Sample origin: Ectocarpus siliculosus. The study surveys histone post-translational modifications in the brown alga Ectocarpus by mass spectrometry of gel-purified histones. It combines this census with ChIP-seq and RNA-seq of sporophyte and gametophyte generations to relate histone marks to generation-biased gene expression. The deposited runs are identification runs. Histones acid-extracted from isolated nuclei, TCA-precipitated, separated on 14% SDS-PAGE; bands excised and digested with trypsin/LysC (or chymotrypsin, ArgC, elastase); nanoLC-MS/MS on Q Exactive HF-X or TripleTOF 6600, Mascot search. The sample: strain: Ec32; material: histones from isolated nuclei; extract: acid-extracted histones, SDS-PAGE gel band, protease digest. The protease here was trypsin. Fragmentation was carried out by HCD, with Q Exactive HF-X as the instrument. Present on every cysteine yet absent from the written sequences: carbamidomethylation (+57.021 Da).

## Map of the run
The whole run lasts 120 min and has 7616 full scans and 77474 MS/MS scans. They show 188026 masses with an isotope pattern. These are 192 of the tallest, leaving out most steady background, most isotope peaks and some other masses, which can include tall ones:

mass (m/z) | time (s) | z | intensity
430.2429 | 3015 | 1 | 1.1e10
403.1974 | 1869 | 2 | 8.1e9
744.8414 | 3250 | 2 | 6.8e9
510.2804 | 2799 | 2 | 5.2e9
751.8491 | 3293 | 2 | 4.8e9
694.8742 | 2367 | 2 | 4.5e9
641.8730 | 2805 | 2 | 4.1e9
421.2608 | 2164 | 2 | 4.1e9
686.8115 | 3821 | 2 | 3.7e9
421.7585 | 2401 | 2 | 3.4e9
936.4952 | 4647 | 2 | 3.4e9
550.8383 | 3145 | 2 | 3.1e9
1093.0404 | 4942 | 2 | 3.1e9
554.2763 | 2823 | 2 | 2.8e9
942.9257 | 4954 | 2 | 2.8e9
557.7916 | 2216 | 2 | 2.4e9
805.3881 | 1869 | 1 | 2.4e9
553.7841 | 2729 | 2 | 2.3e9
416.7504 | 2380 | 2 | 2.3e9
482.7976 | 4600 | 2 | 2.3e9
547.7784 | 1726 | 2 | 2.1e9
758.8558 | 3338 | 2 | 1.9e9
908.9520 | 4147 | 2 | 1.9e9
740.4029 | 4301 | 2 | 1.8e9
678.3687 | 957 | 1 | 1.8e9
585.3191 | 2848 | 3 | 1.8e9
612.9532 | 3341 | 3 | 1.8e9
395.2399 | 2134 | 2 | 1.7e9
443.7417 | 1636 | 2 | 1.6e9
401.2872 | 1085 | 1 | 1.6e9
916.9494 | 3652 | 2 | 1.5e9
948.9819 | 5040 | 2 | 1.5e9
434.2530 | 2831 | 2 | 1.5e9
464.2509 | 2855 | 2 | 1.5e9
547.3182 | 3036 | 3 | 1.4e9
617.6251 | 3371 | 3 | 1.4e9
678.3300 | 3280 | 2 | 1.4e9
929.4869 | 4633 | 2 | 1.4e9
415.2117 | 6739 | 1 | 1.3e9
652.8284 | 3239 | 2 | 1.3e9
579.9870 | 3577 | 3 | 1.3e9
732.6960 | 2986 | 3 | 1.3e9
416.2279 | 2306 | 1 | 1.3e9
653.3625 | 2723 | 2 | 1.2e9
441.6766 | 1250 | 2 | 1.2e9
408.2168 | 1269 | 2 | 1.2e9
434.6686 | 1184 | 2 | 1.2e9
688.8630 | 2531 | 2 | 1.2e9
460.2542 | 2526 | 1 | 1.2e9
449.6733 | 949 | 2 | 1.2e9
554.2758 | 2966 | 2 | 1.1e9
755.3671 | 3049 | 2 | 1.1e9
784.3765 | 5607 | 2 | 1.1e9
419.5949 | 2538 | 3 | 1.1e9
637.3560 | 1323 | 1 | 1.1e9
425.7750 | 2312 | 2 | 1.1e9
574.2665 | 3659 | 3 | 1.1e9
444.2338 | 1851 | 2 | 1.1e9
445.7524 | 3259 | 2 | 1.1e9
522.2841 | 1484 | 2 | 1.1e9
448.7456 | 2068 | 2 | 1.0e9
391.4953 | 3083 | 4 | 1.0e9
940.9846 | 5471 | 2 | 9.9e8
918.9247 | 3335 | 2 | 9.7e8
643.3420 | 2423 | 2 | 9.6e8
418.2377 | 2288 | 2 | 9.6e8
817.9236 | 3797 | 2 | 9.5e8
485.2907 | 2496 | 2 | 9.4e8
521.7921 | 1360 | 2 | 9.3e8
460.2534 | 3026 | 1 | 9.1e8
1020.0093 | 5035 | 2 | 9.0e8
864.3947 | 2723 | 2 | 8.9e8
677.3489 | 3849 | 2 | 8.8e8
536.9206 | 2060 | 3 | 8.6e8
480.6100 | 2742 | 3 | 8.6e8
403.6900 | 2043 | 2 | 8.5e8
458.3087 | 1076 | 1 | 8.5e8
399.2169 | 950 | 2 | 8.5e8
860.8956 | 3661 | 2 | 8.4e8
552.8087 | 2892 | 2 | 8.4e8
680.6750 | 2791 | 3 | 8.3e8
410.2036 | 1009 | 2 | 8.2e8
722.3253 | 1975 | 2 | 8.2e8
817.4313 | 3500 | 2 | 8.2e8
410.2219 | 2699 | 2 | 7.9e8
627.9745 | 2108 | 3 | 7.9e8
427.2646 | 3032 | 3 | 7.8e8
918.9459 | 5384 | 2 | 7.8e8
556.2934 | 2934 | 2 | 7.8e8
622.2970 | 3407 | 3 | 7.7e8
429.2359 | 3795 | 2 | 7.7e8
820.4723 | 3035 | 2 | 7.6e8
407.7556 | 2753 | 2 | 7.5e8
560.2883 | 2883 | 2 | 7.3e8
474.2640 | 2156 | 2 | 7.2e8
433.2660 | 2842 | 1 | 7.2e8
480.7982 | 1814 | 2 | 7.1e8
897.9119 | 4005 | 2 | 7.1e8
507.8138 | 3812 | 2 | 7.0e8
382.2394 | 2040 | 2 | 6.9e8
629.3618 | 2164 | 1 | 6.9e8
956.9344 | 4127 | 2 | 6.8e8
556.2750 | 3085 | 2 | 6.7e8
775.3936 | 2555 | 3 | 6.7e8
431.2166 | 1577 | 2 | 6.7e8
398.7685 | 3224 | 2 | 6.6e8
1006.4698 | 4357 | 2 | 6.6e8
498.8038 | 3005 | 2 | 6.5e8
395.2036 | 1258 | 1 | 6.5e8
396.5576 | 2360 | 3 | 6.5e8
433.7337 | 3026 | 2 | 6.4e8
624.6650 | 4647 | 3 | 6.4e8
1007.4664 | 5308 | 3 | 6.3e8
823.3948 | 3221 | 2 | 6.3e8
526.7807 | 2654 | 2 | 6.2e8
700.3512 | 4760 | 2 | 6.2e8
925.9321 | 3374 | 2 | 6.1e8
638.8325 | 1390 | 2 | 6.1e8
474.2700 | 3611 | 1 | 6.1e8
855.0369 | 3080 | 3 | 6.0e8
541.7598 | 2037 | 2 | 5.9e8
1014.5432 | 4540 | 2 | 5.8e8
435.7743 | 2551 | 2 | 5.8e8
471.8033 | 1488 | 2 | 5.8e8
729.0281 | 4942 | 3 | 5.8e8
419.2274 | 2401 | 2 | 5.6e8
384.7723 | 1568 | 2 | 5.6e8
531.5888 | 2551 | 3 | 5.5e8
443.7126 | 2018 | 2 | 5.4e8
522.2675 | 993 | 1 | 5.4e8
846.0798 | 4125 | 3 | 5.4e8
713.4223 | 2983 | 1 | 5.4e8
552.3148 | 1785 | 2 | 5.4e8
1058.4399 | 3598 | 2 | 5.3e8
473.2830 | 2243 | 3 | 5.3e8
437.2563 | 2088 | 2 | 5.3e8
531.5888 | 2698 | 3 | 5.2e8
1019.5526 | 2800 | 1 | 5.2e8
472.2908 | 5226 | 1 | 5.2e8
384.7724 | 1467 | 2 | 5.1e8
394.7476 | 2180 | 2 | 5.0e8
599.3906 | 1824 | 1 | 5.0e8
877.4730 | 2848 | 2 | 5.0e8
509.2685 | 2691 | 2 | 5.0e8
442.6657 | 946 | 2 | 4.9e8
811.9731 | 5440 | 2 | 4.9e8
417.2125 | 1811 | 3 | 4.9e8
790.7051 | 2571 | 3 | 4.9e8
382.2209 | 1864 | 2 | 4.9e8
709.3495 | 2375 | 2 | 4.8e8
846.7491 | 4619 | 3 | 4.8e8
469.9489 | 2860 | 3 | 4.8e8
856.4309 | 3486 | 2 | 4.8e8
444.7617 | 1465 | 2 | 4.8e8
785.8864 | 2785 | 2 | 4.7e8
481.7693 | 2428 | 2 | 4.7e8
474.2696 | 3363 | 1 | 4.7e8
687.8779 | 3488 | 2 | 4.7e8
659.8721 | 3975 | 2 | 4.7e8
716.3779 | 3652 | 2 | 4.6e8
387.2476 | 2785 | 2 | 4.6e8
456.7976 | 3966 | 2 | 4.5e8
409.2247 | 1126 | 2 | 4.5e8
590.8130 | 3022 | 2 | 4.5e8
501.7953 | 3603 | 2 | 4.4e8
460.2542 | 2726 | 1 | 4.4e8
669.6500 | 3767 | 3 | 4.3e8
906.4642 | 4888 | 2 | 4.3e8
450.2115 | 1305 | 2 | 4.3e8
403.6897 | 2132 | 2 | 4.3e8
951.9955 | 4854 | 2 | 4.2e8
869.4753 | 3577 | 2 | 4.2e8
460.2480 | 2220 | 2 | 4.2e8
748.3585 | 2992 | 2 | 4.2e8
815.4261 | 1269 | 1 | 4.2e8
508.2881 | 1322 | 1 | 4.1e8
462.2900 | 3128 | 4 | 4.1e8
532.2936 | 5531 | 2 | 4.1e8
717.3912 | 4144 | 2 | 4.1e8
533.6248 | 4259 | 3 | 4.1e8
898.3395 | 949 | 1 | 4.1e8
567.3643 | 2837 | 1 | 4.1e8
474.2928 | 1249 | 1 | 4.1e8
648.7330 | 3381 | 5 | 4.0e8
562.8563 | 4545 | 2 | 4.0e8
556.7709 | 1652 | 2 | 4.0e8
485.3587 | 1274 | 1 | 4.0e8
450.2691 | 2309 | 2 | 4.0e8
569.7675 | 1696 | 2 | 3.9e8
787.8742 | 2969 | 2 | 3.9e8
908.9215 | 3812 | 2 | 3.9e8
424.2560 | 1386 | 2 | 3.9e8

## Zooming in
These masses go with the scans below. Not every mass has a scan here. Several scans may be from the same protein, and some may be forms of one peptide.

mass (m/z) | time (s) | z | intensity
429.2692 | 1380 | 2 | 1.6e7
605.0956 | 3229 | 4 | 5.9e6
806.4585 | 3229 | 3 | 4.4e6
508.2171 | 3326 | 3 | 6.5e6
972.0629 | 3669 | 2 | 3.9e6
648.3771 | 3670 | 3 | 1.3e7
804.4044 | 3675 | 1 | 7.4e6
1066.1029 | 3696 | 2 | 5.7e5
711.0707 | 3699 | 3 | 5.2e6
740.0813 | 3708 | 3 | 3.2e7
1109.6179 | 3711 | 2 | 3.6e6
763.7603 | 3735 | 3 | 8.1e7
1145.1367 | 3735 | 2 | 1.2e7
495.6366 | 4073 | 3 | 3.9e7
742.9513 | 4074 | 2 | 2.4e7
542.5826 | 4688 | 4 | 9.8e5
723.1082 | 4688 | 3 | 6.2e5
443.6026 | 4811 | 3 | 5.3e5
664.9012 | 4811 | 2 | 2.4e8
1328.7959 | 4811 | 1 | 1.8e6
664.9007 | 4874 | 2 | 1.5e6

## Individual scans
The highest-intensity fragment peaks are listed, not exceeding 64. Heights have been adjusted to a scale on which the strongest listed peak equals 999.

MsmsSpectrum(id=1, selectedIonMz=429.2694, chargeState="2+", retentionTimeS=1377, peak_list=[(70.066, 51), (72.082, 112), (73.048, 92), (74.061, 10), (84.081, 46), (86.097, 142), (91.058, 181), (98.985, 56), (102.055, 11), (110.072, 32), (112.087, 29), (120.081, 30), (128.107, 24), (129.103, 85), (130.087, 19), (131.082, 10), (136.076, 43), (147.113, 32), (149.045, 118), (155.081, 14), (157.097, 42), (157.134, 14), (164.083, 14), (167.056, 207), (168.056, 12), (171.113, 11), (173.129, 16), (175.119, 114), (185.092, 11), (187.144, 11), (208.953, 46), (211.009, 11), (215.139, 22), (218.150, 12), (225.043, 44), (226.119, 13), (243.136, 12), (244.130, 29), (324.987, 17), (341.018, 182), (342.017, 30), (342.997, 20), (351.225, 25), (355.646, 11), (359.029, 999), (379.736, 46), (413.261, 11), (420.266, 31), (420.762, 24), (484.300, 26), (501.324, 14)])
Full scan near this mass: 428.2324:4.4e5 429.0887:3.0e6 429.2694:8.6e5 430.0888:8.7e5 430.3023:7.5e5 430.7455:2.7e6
Top hit: VGSLAVRR (98%)
Ion assignments: 72.082 (V immonium), 86.097 (L/I immonium), 112.087 (R-NH3 immonium), 129.103 (a2+), 157.097 (b2+), 175.119 (y1+), 226.119 (b3-H2O+), 244.130 (b3+), 351.225 (y6++), 379.736 (y7++), 413.261 (y3-NH3+), 420.266 (prec-H2O++), 484.300 (y4-NH3+), 501.324 (y4+)

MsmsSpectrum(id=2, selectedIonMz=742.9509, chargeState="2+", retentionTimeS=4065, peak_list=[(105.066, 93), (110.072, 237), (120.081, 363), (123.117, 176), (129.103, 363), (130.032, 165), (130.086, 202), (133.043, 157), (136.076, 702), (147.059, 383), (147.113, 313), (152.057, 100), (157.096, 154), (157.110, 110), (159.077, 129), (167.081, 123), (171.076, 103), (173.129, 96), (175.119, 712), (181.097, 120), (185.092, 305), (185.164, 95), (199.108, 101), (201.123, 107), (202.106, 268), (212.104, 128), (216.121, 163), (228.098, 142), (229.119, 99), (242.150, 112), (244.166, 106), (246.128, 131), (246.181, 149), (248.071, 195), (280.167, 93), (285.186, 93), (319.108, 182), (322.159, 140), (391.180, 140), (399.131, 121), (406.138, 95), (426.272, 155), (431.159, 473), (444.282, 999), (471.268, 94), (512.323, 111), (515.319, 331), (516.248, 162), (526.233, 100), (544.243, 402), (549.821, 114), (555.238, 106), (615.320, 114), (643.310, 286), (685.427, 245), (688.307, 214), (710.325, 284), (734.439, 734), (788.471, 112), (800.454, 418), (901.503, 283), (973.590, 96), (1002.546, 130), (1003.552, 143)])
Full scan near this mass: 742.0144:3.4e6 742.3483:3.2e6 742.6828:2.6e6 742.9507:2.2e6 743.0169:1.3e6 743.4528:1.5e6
Top hit: RLLELYPNVLVR (90%)
Ion assignments: 136.076 (Y immonium), 157.110 (y1-H2O+), 175.119 (y1+), 512.323 (b4+), 549.821 (b9++), 734.439 (prec-NH3++), 788.471 (b6+), 973.590 (y8+)

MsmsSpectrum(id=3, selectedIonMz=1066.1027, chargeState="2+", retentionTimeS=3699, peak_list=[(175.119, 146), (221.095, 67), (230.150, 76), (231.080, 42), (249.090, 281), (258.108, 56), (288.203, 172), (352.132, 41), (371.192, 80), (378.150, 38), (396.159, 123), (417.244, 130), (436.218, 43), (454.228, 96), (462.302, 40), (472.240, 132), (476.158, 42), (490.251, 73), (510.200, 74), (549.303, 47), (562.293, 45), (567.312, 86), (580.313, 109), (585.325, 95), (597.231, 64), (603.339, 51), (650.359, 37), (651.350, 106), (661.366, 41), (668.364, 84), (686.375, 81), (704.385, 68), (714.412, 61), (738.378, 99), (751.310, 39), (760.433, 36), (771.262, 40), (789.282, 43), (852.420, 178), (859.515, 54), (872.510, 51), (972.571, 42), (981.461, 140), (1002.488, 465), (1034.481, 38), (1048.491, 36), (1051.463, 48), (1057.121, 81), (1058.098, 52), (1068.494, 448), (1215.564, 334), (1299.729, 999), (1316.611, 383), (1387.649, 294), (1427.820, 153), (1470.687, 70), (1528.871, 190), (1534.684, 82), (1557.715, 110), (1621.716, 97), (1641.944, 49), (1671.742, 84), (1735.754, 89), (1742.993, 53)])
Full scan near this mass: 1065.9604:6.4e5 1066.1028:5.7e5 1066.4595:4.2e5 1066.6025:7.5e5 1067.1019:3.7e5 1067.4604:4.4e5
Top hit: TSSITLTKPETIVVVTGATGR (99%)
Ion assignments: 175.119 (y1+), 258.108 (b3-H2O+), 371.192 (b4-H2O+), 472.240 (b5-H2O+), 490.251 (b5+), 562.293 (y6+), 580.313 (b11++), 585.325 (b6-H2O+), 603.339 (b6+), 650.359 (y13++), 661.366 (y7+), 686.375 (b7-H2O+), 704.385 (b7+), 714.412 (y14++), 760.433 (y8+), 859.515 (y9+), 972.571 (y10+), 1299.729 (y13+), 1427.820 (y14+), 1528.871 (y15+), 1641.944 (y16+), 1742.993 (y17+)

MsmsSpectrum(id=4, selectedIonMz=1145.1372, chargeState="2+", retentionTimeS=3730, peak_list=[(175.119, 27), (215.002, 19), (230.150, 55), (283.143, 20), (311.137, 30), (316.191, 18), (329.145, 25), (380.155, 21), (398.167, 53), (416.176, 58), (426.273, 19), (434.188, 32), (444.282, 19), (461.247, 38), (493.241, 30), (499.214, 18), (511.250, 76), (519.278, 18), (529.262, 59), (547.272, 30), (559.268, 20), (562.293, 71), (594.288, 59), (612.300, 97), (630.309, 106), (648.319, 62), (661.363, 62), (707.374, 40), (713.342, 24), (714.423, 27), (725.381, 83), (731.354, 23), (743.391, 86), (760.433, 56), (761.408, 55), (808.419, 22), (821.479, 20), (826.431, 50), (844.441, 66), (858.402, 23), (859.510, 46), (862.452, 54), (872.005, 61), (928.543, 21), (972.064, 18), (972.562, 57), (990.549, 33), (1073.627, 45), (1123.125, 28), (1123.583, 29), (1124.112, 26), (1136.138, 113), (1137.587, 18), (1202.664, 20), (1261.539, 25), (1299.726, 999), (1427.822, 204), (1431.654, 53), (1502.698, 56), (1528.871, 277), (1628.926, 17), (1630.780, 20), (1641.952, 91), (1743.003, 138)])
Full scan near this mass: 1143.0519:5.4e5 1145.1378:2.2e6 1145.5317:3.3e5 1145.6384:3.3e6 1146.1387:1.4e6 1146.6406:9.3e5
Against scan 3, the neutral mass is about 158.07 Da heavier. The peaks in common include that scan's y6+, y7+, y8+, y13+, y14+, y15+, y16+ and y17+. Shifted by that mass: scan 3's b5+ to 648.319 (b7+ here), b6+ to 761.408 (b8+ here), b7+ to 862.452 (b9+ here).
Top hit: ASTSSITLTKPETIVVVTGATGR (99%)
Ion assignments: 175.119 (y1+), 230.150 (int(TK)), 329.145 (b4-H2O+), 416.176 (b5-H2O+), 434.188 (b5+), 444.282 (int(TLTK)), 461.247 (y5+), 519.278 (a6+), 529.262 (b6-H2O+), 547.272 (b6+), 562.293 (y6+), 630.309 (b7-H2O+), 648.319 (b7+), 661.363 (y7+), 707.374 (b14-NH3++), 743.391 (b8-H2O+), 760.433 (y8+), 761.408 (b8+), 821.479 (y16++), 844.441 (b9-H2O+), 862.452 (b9+), 872.005 (y17++), 928.543 (y18++), 972.064 (y19++), 990.549 (b10+), 1073.627 (y11+), 1136.138 (prec-H2O++), 1202.664 (y12+), 1299.726 (y13+), 1427.822 (y14+), 1528.871 (y15+), 1641.952 (y16+), 1743.003 (y17+)

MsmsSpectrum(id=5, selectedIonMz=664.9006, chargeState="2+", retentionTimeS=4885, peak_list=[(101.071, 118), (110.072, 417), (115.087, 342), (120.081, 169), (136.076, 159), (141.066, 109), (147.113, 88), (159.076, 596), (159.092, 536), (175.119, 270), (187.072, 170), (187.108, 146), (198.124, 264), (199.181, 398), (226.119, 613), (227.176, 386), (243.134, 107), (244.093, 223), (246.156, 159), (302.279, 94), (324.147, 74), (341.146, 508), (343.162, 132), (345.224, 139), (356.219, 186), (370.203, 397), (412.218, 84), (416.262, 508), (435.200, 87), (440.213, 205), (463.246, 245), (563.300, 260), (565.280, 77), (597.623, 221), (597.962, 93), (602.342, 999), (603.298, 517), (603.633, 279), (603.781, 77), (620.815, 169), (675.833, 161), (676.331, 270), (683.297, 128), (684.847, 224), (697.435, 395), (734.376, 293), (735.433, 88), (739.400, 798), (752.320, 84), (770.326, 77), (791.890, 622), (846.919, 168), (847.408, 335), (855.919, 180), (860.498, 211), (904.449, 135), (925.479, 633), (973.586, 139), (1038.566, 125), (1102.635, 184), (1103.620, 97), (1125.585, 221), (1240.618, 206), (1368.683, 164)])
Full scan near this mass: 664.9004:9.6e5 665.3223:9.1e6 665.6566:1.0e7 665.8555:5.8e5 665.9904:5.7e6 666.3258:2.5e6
Compared with scan 2, this peptide measures about 156.10 Da lighter. Shared peaks include that scan's y1+ and y8+. Shifted by that mass: that scan's b4+ to 356.219 (b3+ here).
Top hit: LLELYPNVLVR (90%)
Ion assignments: 136.076 (Y immonium), 175.119 (y1+), 199.181 (a2+), 227.176 (b2+), 356.219 (b3+), 697.435 (y6+), 860.498 (y7+), 973.586 (y8+), 1102.635 (y9+)
Likely interfering peptide: DAPQDVQDSIWHWAVAR (3+), giving 187.072 (b2+), 246.156 (y2+), 345.224 (y3+), 416.262 (y4+), 602.342 (y5+), 739.400 (y6+), 925.479 (y7+), 1038.566 (y8+), 1240.618 (y10+), 1368.683 (y11+)

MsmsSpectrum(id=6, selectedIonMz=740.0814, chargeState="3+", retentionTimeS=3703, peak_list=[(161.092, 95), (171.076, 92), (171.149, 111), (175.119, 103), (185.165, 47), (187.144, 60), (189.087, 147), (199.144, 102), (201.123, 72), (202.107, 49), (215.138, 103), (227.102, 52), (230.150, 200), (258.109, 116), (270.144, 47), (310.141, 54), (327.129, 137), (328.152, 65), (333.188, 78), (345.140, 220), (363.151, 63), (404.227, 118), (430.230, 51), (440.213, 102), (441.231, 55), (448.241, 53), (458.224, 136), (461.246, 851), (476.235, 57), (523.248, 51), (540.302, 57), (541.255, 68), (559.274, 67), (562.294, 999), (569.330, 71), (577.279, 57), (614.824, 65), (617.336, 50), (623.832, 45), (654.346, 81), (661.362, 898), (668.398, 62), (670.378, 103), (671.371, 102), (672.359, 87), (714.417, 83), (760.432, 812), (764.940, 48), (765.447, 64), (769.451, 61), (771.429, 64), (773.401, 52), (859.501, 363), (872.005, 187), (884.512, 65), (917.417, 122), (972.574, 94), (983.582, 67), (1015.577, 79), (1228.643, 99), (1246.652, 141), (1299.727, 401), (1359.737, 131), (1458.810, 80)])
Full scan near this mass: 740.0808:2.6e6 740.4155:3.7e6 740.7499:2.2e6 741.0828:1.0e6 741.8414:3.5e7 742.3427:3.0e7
Compared with scan 4, the neutral mass is about 71.04 Da lighter. Recurring here: scan 4's y1+, y5+, y6+, y7+, y8+, y13+ and y17++. Moved by the same mass: that scan's b5+ to 363.151 (b4+ here), b6+ to 476.235 (b5+ here), b7+ to 577.279 (b6+ here).
Top hit: STSSITLTKPETIVVVTGATGR (99%)
Ion assignments: 161.092 (a2+), 171.076 (b2-H2O+), 171.149 (int(VV-CO)), 175.119 (y1+), 187.144 (int(IT-CO)), 189.087 (b2+), 199.144 (int(VV)), 201.123 (int(SI)), 215.138 (int(IT)), 227.102 (int(PE)), 230.150 (int(TK)), 258.109 (b3-H2O+), 310.141 (int(PET-H2O)), 328.152 (int(PET)), 333.188 (y3+), 345.140 (b4-H2O+), 363.151 (b4+), 404.227 (y4+), 448.241 (a5+), 458.224 (b5-H2O+), 461.246 (y5+), 476.235 (b5+), 540.302 (int(PETIV)), 559.274 (b6-H2O+), 562.294 (y6+), 577.279 (b6+), 614.824 (b12-H2O++), 623.832 (b12++), 661.362 (y7+), 671.371 (b13-H2O++), 672.359 (b7-H2O+), 714.417 (y14++), 760.432 (y8+), 764.940 (y15++), 765.447 (y15++ iso1), 773.401 (b8-H2O+), 859.501 (y9+), 872.005 (y17++), 1015.577 (y20++), 1228.643 (b12-H2O+), 1246.652 (b12+), 1299.727 (y13+), 1359.737 (b13+), 1458.810 (b14+)

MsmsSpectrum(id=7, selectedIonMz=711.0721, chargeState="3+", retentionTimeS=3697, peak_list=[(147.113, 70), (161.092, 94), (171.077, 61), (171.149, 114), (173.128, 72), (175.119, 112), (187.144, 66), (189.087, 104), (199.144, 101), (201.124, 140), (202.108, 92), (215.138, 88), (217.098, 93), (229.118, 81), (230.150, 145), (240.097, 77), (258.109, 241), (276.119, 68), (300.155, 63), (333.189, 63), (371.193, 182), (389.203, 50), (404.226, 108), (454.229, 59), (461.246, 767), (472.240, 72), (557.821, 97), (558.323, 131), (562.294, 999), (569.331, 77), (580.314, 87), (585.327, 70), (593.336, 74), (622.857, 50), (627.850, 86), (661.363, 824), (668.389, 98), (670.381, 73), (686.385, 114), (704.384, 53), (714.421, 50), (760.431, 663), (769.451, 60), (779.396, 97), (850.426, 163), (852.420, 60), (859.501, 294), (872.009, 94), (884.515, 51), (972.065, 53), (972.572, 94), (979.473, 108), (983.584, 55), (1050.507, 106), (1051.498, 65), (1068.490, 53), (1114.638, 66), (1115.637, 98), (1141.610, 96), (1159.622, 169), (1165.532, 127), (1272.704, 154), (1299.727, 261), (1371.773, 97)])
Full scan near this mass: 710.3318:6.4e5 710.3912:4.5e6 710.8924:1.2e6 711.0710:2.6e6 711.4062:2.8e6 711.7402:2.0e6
The same neutral mass as scan 3, at another charge and at about the same time. Recurring here: scan 3's b11++, y1+, y6+, y7+, y8+, y9+, y13+ and y14++.
Top hit: TSSITLTKPETIVVVTGATGR (99%)
Ion assignments: 161.092 (a2+), 171.077 (b2-H2O+), 171.149 (int(VV-CO)), 173.128 (int(SI-CO)), 175.119 (y1+), 187.144 (int(IT-CO)), 189.087 (b2+), 199.144 (int(VV)), 201.124 (int(SI)), 215.138 (int(IT)), 230.150 (int(TK)), 258.109 (b3-H2O+), 276.119 (b3+), 333.189 (y3+), 371.193 (b4-H2O+), 389.203 (b4+), 404.226 (y4+), 461.246 (y5+), 472.240 (b5-H2O+), 562.294 (y6+), 580.314 (b11++), 585.327 (b6-H2O+), 627.850 (b12-H2O++), 661.363 (y7+), 686.385 (b13++), 704.384 (b7+), 714.421 (y14++), 760.431 (y8+), 859.501 (y9+), 872.009 (y17++), 972.065 (y19++), 972.572 (y19++ iso1), 1141.610 (b11-H2O+), 1159.622 (b11+), 1272.704 (b12+), 1299.727 (y13+), 1371.773 (b13+)

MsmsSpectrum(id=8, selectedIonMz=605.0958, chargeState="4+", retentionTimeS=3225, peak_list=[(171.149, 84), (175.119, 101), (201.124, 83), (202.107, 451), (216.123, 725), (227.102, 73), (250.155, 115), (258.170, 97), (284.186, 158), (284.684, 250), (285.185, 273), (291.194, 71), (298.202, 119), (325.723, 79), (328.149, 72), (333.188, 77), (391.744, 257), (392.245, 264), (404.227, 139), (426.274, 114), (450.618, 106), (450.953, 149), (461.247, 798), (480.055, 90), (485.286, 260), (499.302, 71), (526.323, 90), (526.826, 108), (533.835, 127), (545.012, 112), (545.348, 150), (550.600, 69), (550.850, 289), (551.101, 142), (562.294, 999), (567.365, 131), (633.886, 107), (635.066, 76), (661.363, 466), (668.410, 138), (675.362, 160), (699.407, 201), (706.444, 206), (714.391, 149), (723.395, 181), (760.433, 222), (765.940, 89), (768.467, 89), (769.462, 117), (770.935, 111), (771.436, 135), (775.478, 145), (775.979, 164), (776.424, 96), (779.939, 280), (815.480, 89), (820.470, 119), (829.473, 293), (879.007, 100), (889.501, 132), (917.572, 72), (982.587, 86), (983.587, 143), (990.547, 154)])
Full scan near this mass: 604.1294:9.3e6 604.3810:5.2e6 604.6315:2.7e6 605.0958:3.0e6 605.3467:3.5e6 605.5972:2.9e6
Relative to scan 4, the neutral mass is about 128.09 Da heavier. Shared peaks include scan 4's y1+, y5+, y7+ and y8+. Moved by the same mass: scan 4's b6+ to 675.362 (b7+ here), b8+ to 889.501 (b9+ here), b9+ to 990.547 (b10+ here).
Top hit: KASTSSITLTKPETIVVVTGATGR (99%)
Ion assignments: 175.119 (y1+), 201.124 (int(SI)), 227.102 (int(PE)), 328.149 (int(PET)), 333.188 (y3+), 404.227 (y4+), 461.247 (y5+), 661.363 (y7+), 675.362 (b7+), 714.391 (b14-H2O++), 723.395 (b14++), 760.433 (y8+), 770.935 (b15-H2O++), 771.436 (b15-H2O++ iso1), 779.939 (b15++), 820.470 (b16-H2O++), 829.473 (b16++), 879.007 (b17++), 889.501 (b9+), 990.547 (b10+)

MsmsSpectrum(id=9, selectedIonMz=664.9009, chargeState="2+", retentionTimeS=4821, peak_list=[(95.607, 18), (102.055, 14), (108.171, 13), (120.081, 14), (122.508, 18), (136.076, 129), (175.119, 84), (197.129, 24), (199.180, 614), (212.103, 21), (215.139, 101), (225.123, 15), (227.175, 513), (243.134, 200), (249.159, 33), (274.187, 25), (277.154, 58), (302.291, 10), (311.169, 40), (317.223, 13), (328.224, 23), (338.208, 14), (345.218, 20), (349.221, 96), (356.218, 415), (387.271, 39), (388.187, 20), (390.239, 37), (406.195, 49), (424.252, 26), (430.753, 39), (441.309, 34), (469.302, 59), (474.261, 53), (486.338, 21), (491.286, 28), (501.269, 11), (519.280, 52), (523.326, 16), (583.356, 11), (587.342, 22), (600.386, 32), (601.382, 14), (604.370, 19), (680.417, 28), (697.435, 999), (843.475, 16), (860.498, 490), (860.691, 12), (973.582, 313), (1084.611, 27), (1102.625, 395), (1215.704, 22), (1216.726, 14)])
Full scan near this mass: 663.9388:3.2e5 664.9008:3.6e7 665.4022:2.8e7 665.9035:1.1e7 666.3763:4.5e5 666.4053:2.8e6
The same precursor as scan 5. The peaks in common include scan 5's b2+, b3+, y1+, y6+, y7+, y8+ and y9+.
Top hit: LLELYPNVLVR (99%)
Ion assignments: 102.055 (E immonium), 136.076 (Y immonium), 175.119 (y1+), 199.180 (a2+), 212.103 (int(PN)), 215.139 (int(LE-CO)), 225.123 (int(LE-H2O)), 227.175 (b2+), 243.134 (int(LE)), 249.159 (int(LY-CO)), 274.187 (y2+), 277.154 (int(LY)), 311.169 (int(PNV)), 328.224 (a3+), 338.208 (b3-H2O+), 349.221 (y6++), 356.218 (b3+), 387.271 (y3+), 388.187 (int(ELY-H2O)), 406.195 (int(ELY)), 430.753 (y7++), 441.309 (a4+), 469.302 (b4+), 486.338 (y4+), 519.280 (int(LELY)), 523.326 (int(PNVLV)), 583.356 (y5-NH3+), 600.386 (y5+), 697.435 (y6+), 860.498 (y7+), 973.582 (y8+), 1084.611 (y9-H2O+), 1102.625 (y9+), 1215.704 (y10+)

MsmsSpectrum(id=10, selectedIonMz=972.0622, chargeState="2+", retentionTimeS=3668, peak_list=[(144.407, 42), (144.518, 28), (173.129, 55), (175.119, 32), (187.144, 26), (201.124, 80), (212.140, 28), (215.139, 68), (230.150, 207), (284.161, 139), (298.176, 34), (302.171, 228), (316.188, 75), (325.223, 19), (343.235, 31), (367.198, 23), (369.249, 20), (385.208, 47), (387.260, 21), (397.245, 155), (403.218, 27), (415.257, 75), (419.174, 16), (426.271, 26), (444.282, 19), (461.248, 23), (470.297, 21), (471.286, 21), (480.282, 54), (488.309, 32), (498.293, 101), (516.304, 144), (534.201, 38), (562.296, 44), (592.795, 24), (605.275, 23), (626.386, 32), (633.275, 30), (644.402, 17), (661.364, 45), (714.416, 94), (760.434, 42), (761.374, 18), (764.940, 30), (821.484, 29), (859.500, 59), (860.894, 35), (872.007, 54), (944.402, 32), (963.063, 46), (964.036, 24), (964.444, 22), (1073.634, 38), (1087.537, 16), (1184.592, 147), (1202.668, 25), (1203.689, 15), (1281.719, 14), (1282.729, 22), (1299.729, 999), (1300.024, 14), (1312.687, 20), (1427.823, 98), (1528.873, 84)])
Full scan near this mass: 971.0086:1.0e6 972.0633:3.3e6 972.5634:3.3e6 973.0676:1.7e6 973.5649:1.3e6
Relative to scan 3, this peptide measures about 188.08 Da lighter. Recurring here: that scan's y6+, y7+, y8+, y9+, y13+, y14+, y14++ and y15+. Shifted by that mass: that scan's b5+ to 302.171 (b3+ here), b6+ to 415.257 (b4+ here), b7+ to 516.304 (b5+ here).
Top hit: SITLTKPETIVVVTGATGR (99%)
Ion assignments: 173.129 (a2+), 175.119 (y1+), 187.144 (int(IT-CO)), 201.124 (b2+), 212.140 (int(TK-H2O)), 215.139 (int(IT)), 230.150 (int(TK)), 284.161 (b3-H2O+), 298.176 (int(TLT-H2O)), 302.171 (b3+), 316.188 (int(TLT)), 325.223 (int(LTK-H2O)), 343.235 (int(LTK)), 387.260 (a4+), 397.245 (b4-H2O+), 415.257 (b4+), 444.282 (int(TLTK)), 461.248 (y5+), 488.309 (a5+), 498.293 (b5-H2O+), 516.304 (b5+), 562.296 (y6+), 626.386 (b6-H2O+), 644.402 (b6+), 661.364 (y7+), 714.416 (y14++), 760.434 (y8+), 764.940 (y15++), 821.484 (y16++), 859.500 (y9+), 872.007 (y17++), 963.063 (prec-H2O++), 1073.634 (y11+), 1202.668 (y12+), 1281.719 (y13-H2O+), 1299.729 (y13+), 1427.823 (y14+), 1528.873 (y15+)

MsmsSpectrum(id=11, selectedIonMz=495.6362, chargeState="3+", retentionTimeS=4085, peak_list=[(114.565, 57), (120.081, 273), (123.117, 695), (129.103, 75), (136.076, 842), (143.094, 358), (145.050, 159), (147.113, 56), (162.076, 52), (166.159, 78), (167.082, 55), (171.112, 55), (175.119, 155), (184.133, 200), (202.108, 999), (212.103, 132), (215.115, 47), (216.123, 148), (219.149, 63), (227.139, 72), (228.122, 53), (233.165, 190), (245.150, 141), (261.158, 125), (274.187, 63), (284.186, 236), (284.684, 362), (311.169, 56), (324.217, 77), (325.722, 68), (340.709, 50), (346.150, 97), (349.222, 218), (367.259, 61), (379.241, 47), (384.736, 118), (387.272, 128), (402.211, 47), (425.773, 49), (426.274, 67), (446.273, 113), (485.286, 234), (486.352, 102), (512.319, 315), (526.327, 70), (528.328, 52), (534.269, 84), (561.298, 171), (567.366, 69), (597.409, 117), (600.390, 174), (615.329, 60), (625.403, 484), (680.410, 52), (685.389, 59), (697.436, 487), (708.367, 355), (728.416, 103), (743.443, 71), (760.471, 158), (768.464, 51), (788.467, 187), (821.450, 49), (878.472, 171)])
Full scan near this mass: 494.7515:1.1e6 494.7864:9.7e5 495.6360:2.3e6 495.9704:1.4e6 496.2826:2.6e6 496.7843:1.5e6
The same neutral mass as scan 2, at another charge and at about the same time. Shared peaks include that scan's b4+, b6+ and y1+.
Top hit: RLLELYPNVLVR (99%)
Ion assignments: 136.076 (Y immonium), 175.119 (y1+), 274.187 (y2+), 340.709 (y6-NH3++), 349.222 (y6++), 387.272 (y3+), 426.274 (int(NVLV)), 512.319 (b4+), 597.409 (a5+), 625.403 (b5+), 680.410 (y6-NH3+), 697.436 (y6+), 760.471 (a6+), 788.467 (b6+)

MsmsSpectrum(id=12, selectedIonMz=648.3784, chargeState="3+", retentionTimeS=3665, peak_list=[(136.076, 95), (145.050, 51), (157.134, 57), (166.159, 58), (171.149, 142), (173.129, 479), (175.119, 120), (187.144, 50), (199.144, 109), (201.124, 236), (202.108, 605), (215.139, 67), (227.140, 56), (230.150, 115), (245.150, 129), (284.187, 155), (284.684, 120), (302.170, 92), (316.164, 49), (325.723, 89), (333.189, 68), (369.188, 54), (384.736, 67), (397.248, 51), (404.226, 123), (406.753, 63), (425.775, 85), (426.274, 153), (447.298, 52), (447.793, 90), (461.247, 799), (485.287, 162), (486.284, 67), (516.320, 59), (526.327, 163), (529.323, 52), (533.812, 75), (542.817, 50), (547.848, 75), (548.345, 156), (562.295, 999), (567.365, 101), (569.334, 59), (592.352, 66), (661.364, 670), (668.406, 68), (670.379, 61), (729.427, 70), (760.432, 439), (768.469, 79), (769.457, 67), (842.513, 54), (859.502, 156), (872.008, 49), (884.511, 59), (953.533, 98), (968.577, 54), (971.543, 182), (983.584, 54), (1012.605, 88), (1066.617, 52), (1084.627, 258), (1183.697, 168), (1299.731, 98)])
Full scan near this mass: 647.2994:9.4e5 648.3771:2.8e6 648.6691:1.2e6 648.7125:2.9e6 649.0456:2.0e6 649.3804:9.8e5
The same neutral mass as scan 10, in a different charge state and at about the same time. Recurring here: that scan's y1+, y5+, y6+, y7+, y8+, y9+, y13+ and y17++.
Top hit: SITLTKPETIVVVTGATGR (99%)
Ion assignments: 171.149 (int(VV-CO)), 173.129 (a2+), 175.119 (y1+), 187.144 (int(IT-CO)), 199.144 (int(VV)), 201.124 (b2+), 215.139 (int(IT)), 230.150 (int(TK)), 302.170 (b3+), 316.164 (y3-NH3+), 333.189 (y3+), 397.248 (b4-H2O+), 404.226 (y4+), 461.247 (y5+), 533.812 (b10-H2O++), 542.817 (b10++), 562.295 (y6+), 592.352 (b11++), 661.364 (y7+), 760.432 (y8+), 859.502 (y9+), 872.008 (y17++), 953.533 (b9-H2O+), 971.543 (b9+), 1066.617 (b10-H2O+), 1084.627 (b10+), 1183.697 (b11+), 1299.731 (y13+)

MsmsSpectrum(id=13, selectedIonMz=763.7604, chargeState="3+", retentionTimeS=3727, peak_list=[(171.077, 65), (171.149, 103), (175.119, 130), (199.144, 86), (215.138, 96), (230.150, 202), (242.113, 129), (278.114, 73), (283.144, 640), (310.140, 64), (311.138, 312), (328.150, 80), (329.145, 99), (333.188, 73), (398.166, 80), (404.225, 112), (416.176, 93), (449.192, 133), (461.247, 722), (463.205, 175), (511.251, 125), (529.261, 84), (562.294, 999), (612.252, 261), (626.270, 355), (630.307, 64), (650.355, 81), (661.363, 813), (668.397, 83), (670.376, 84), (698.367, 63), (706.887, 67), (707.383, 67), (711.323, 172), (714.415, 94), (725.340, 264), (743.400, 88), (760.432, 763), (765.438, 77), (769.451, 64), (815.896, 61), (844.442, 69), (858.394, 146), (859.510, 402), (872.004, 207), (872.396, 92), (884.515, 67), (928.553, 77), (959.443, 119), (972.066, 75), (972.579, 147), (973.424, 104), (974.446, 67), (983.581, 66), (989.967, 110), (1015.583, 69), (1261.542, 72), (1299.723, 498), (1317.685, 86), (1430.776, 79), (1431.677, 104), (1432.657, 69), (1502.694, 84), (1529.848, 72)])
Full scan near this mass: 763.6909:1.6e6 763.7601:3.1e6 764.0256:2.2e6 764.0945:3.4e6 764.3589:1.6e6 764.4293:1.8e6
The same neutral mass as scan 4, at another charge and at about the same time. Shared peaks include scan 4's y5+, y6+, y7+, y8+, y13+, y17++, y18++ and y19++.
Top hit: ASTSSITLTKPETIVVVTGATGR (99%)
Ion assignments: 171.149 (int(VV-CO)), 175.119 (y1+), 199.144 (int(VV)), 215.138 (int(IT)), 230.150 (int(TK)), 242.113 (b3-H2O+), 310.140 (int(PET-H2O)), 328.150 (int(PET)), 329.145 (b4-H2O+), 333.188 (y3+), 404.225 (y4+), 416.176 (b5-H2O+), 461.247 (y5+), 529.261 (b6-H2O+), 562.294 (y6+), 630.307 (b7-H2O+), 661.363 (y7+), 706.887 (b14-H2O++), 707.383 (b14-NH3++), 714.415 (y14++), 743.400 (b8-H2O+), 760.432 (y8+), 844.442 (b9-H2O+), 859.510 (y9+), 872.004 (y17++), 928.553 (y18++), 972.066 (y19++), 972.579 (y10+), 1015.583 (y20++), 1299.723 (y13+), 1317.685 (b13+), 1430.776 (b14+), 1529.848 (b15+)

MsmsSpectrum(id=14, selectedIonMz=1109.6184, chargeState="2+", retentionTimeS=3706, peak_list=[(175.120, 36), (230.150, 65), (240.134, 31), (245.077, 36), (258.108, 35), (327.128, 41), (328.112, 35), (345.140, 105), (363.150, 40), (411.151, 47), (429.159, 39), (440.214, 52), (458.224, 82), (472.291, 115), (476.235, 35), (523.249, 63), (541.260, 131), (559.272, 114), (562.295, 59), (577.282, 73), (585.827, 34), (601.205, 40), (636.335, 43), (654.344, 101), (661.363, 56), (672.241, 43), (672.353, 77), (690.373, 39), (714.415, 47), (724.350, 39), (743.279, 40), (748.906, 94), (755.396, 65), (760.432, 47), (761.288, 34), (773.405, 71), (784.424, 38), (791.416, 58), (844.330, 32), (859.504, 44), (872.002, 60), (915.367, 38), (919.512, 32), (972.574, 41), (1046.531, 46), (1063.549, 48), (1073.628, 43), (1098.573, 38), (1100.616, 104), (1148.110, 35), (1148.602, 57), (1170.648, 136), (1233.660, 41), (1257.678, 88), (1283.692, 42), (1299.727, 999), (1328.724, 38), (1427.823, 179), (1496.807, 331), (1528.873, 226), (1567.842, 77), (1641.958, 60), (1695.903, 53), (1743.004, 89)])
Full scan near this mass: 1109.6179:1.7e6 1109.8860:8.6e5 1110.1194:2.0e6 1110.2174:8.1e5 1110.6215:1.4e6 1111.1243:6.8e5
The same neutral mass as scan 6, in a different charge state and at about the same time. Shared peaks include scan 6's y1+, y6+, y7+, y8+, y9+, y13+, y14++ and y17++.
Top hit: STSSITLTKPETIVVVTGATGR (99%)
Ion assignments: 175.120 (y1+), 230.150 (int(TK)), 258.108 (b3-H2O+), 345.140 (b4-H2O+), 363.150 (b4+), 458.224 (b5-H2O+), 476.235 (b5+), 559.272 (b6-H2O+), 562.295 (y6+), 577.282 (b6+), 661.363 (y7+), 672.353 (b7-H2O+), 690.373 (b7+), 714.415 (y14++), 760.432 (y8+), 773.405 (b8-H2O+), 791.416 (b8+), 859.504 (y9+), 872.002 (y17++), 919.512 (b9+), 1073.628 (y11+), 1100.616 (prec-H2O++), 1299.727 (y13+), 1427.823 (y14+), 1528.873 (y15+), 1641.958 (y16+), 1743.004 (y17+)

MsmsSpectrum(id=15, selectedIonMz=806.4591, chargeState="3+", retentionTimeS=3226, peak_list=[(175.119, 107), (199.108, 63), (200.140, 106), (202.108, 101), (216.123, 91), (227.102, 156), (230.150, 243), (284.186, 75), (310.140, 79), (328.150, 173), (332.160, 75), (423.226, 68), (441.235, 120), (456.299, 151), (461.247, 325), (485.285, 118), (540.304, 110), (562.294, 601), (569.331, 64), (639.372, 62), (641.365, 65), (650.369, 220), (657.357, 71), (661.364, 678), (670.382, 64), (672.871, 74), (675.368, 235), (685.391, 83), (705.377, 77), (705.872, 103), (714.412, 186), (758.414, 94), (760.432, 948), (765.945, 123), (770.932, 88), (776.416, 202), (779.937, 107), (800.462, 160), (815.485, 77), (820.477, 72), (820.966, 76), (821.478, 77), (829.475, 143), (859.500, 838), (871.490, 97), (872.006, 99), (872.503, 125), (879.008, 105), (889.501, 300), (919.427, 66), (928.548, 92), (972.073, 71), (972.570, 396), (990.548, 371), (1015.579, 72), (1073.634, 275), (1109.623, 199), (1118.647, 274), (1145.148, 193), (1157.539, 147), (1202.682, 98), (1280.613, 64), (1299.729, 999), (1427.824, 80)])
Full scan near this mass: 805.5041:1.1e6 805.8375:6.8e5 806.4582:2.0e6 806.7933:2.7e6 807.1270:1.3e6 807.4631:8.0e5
The same neutral mass as scan 8, in a different charge state and at about the same time. The peaks in common include that scan's b10+, b15++, b16++, b17++, y1+, y5+, y7+ and y8+.
Top hit: KASTSSITLTKPETIVVVTGATGR (99%)
Ion assignments: 175.119 (y1+), 199.108 (int(PE-CO)), 200.140 (b2+), 227.102 (int(PE)), 230.150 (int(TK)), 310.140 (int(PET-H2O)), 328.150 (int(PET)), 441.235 (int(PETI)), 461.247 (y5+), 540.304 (int(PETIV)), 639.372 (int(PETIVV)), 641.365 (y13-H2O++), 650.369 (y13++), 657.357 (b7-H2O+), 661.364 (y7+), 672.871 (b13++), 675.368 (b7+), 714.412 (y14++), 760.432 (y8+), 770.932 (b15-H2O++), 776.416 (b8+), 779.937 (b15++), 800.462 (prec-H2O+++), 820.966 (b16-NH3++), 821.478 (y16++), 829.475 (b16++), 859.500 (y9+), 871.490 (b9-H2O+), 872.006 (y17++), 872.503 (y17++ iso1), 879.008 (b17++), 889.501 (b9+), 928.548 (b18++), 972.073 (y19++), 990.548 (b10+), 1015.579 (y20++), 1073.634 (y11+), 1109.623 (y22++), 1118.647 (b11+), 1145.148 (y23++), 1202.682 (y12+), 1299.729 (y13+), 1427.824 (y14+)

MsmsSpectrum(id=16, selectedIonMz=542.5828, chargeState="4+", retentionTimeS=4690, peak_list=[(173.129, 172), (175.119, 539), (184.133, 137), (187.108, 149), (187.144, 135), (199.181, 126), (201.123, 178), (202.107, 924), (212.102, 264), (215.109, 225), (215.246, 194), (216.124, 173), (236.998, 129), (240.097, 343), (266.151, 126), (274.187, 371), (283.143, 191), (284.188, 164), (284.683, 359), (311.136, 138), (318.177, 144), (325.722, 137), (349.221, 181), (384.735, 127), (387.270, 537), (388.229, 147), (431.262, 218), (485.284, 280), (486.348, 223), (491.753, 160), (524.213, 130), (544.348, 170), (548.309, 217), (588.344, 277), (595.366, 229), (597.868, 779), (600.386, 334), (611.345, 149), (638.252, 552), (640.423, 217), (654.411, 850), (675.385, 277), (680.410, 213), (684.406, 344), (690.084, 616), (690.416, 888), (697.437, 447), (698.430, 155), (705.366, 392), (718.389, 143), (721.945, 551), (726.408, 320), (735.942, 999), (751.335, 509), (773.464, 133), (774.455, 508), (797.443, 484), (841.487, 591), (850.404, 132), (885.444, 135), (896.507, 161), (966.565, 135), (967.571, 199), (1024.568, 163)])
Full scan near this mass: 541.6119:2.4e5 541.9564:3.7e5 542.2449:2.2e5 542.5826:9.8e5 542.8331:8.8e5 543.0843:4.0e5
Relative to scan 11, this peptide measures about 682.42 Da heavier. Recurring here: scan 11's y1+, y2+, y3+, y6+ and y6++.
Top hit: VGSLAVRRLLELYPNVLVR (99%)
Ion assignments: 175.119 (y1+), 274.187 (y2+), 349.221 (y6++), 387.270 (y3+), 597.868 (b11++), 600.386 (y5+), 654.411 (b12++), 680.410 (y6-NH3+), 690.084 (y18+++), 690.416 (y18+++ iso1), 697.437 (y6+), 735.942 (b13++), 841.487 (b15++)

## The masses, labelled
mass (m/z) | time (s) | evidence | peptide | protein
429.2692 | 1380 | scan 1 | VGSLAVRR | NAD(P)-binding domain-containing protein (D7FIH3)
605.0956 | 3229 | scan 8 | KASTSSITLTKPETIVVVTGATGR | NAD(P)-binding domain-containing protein (D7FIH3)
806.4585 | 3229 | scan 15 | KASTSSITLTKPETIVVVTGATGR | NAD(P)-binding domain-containing protein (D7FIH3)
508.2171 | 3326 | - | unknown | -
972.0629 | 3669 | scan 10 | SITLTKPETIVVVTGATGR | NAD(P)-binding domain-containing protein (D7FIH3)
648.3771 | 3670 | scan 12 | SITLTKPETIVVVTGATGR | NAD(P)-binding domain-containing protein (D7FIH3)
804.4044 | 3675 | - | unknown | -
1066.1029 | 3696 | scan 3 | TSSITLTKPETIVVVTGATGR | NAD(P)-binding domain-containing protein (D7FIH3)
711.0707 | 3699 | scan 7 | TSSITLTKPETIVVVTGATGR | NAD(P)-binding domain-containing protein (D7FIH3)
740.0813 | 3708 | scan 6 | STSSITLTKPETIVVVTGATGR | NAD(P)-binding domain-containing protein (D7FIH3)
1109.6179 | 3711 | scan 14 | STSSITLTKPETIVVVTGATGR | NAD(P)-binding domain-containing protein (D7FIH3)
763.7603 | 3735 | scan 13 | ASTSSITLTKPETIVVVTGATGR | NAD(P)-binding domain-containing protein (D7FIH3)
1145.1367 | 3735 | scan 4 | ASTSSITLTKPETIVVVTGATGR | NAD(P)-binding domain-containing protein (D7FIH3)
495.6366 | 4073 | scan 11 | RLLELYPNVLVR | NAD(P)-binding domain-containing protein (D7FIH3)
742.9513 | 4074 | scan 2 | RLLELYPNVLVR | NAD(P)-binding domain-containing protein (D7FIH3)
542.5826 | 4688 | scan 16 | VGSLAVRRLLELYPNVLVR | NAD(P)-binding domain-containing protein (D7FIH3)
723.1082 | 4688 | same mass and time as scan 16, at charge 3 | VGSLAVRRLLELYPNVLVR | NAD(P)-binding domain-containing protein (D7FIH3)
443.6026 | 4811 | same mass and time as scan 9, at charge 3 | LLELYPNVLVR | NAD(P)-binding domain-containing protein (D7FIH3)
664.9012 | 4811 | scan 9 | LLELYPNVLVR | NAD(P)-binding domain-containing protein (D7FIH3)
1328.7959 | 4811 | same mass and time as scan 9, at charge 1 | LLELYPNVLVR | NAD(P)-binding domain-containing protein (D7FIH3)
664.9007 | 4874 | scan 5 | LLELYPNVLVR | NAD(P)-binding domain-containing protein (D7FIH3)

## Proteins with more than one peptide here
- Scans 1, 2, 3, 4, 5, 6, 7, 8, 9, 10, 11, 12, 13, 14, 15 and 16: 9 peptides of NAD(P)-binding domain-containing protein (Esi_0120_0054, D7FIH3). These scans cover residues 569-611 of its 928 residues.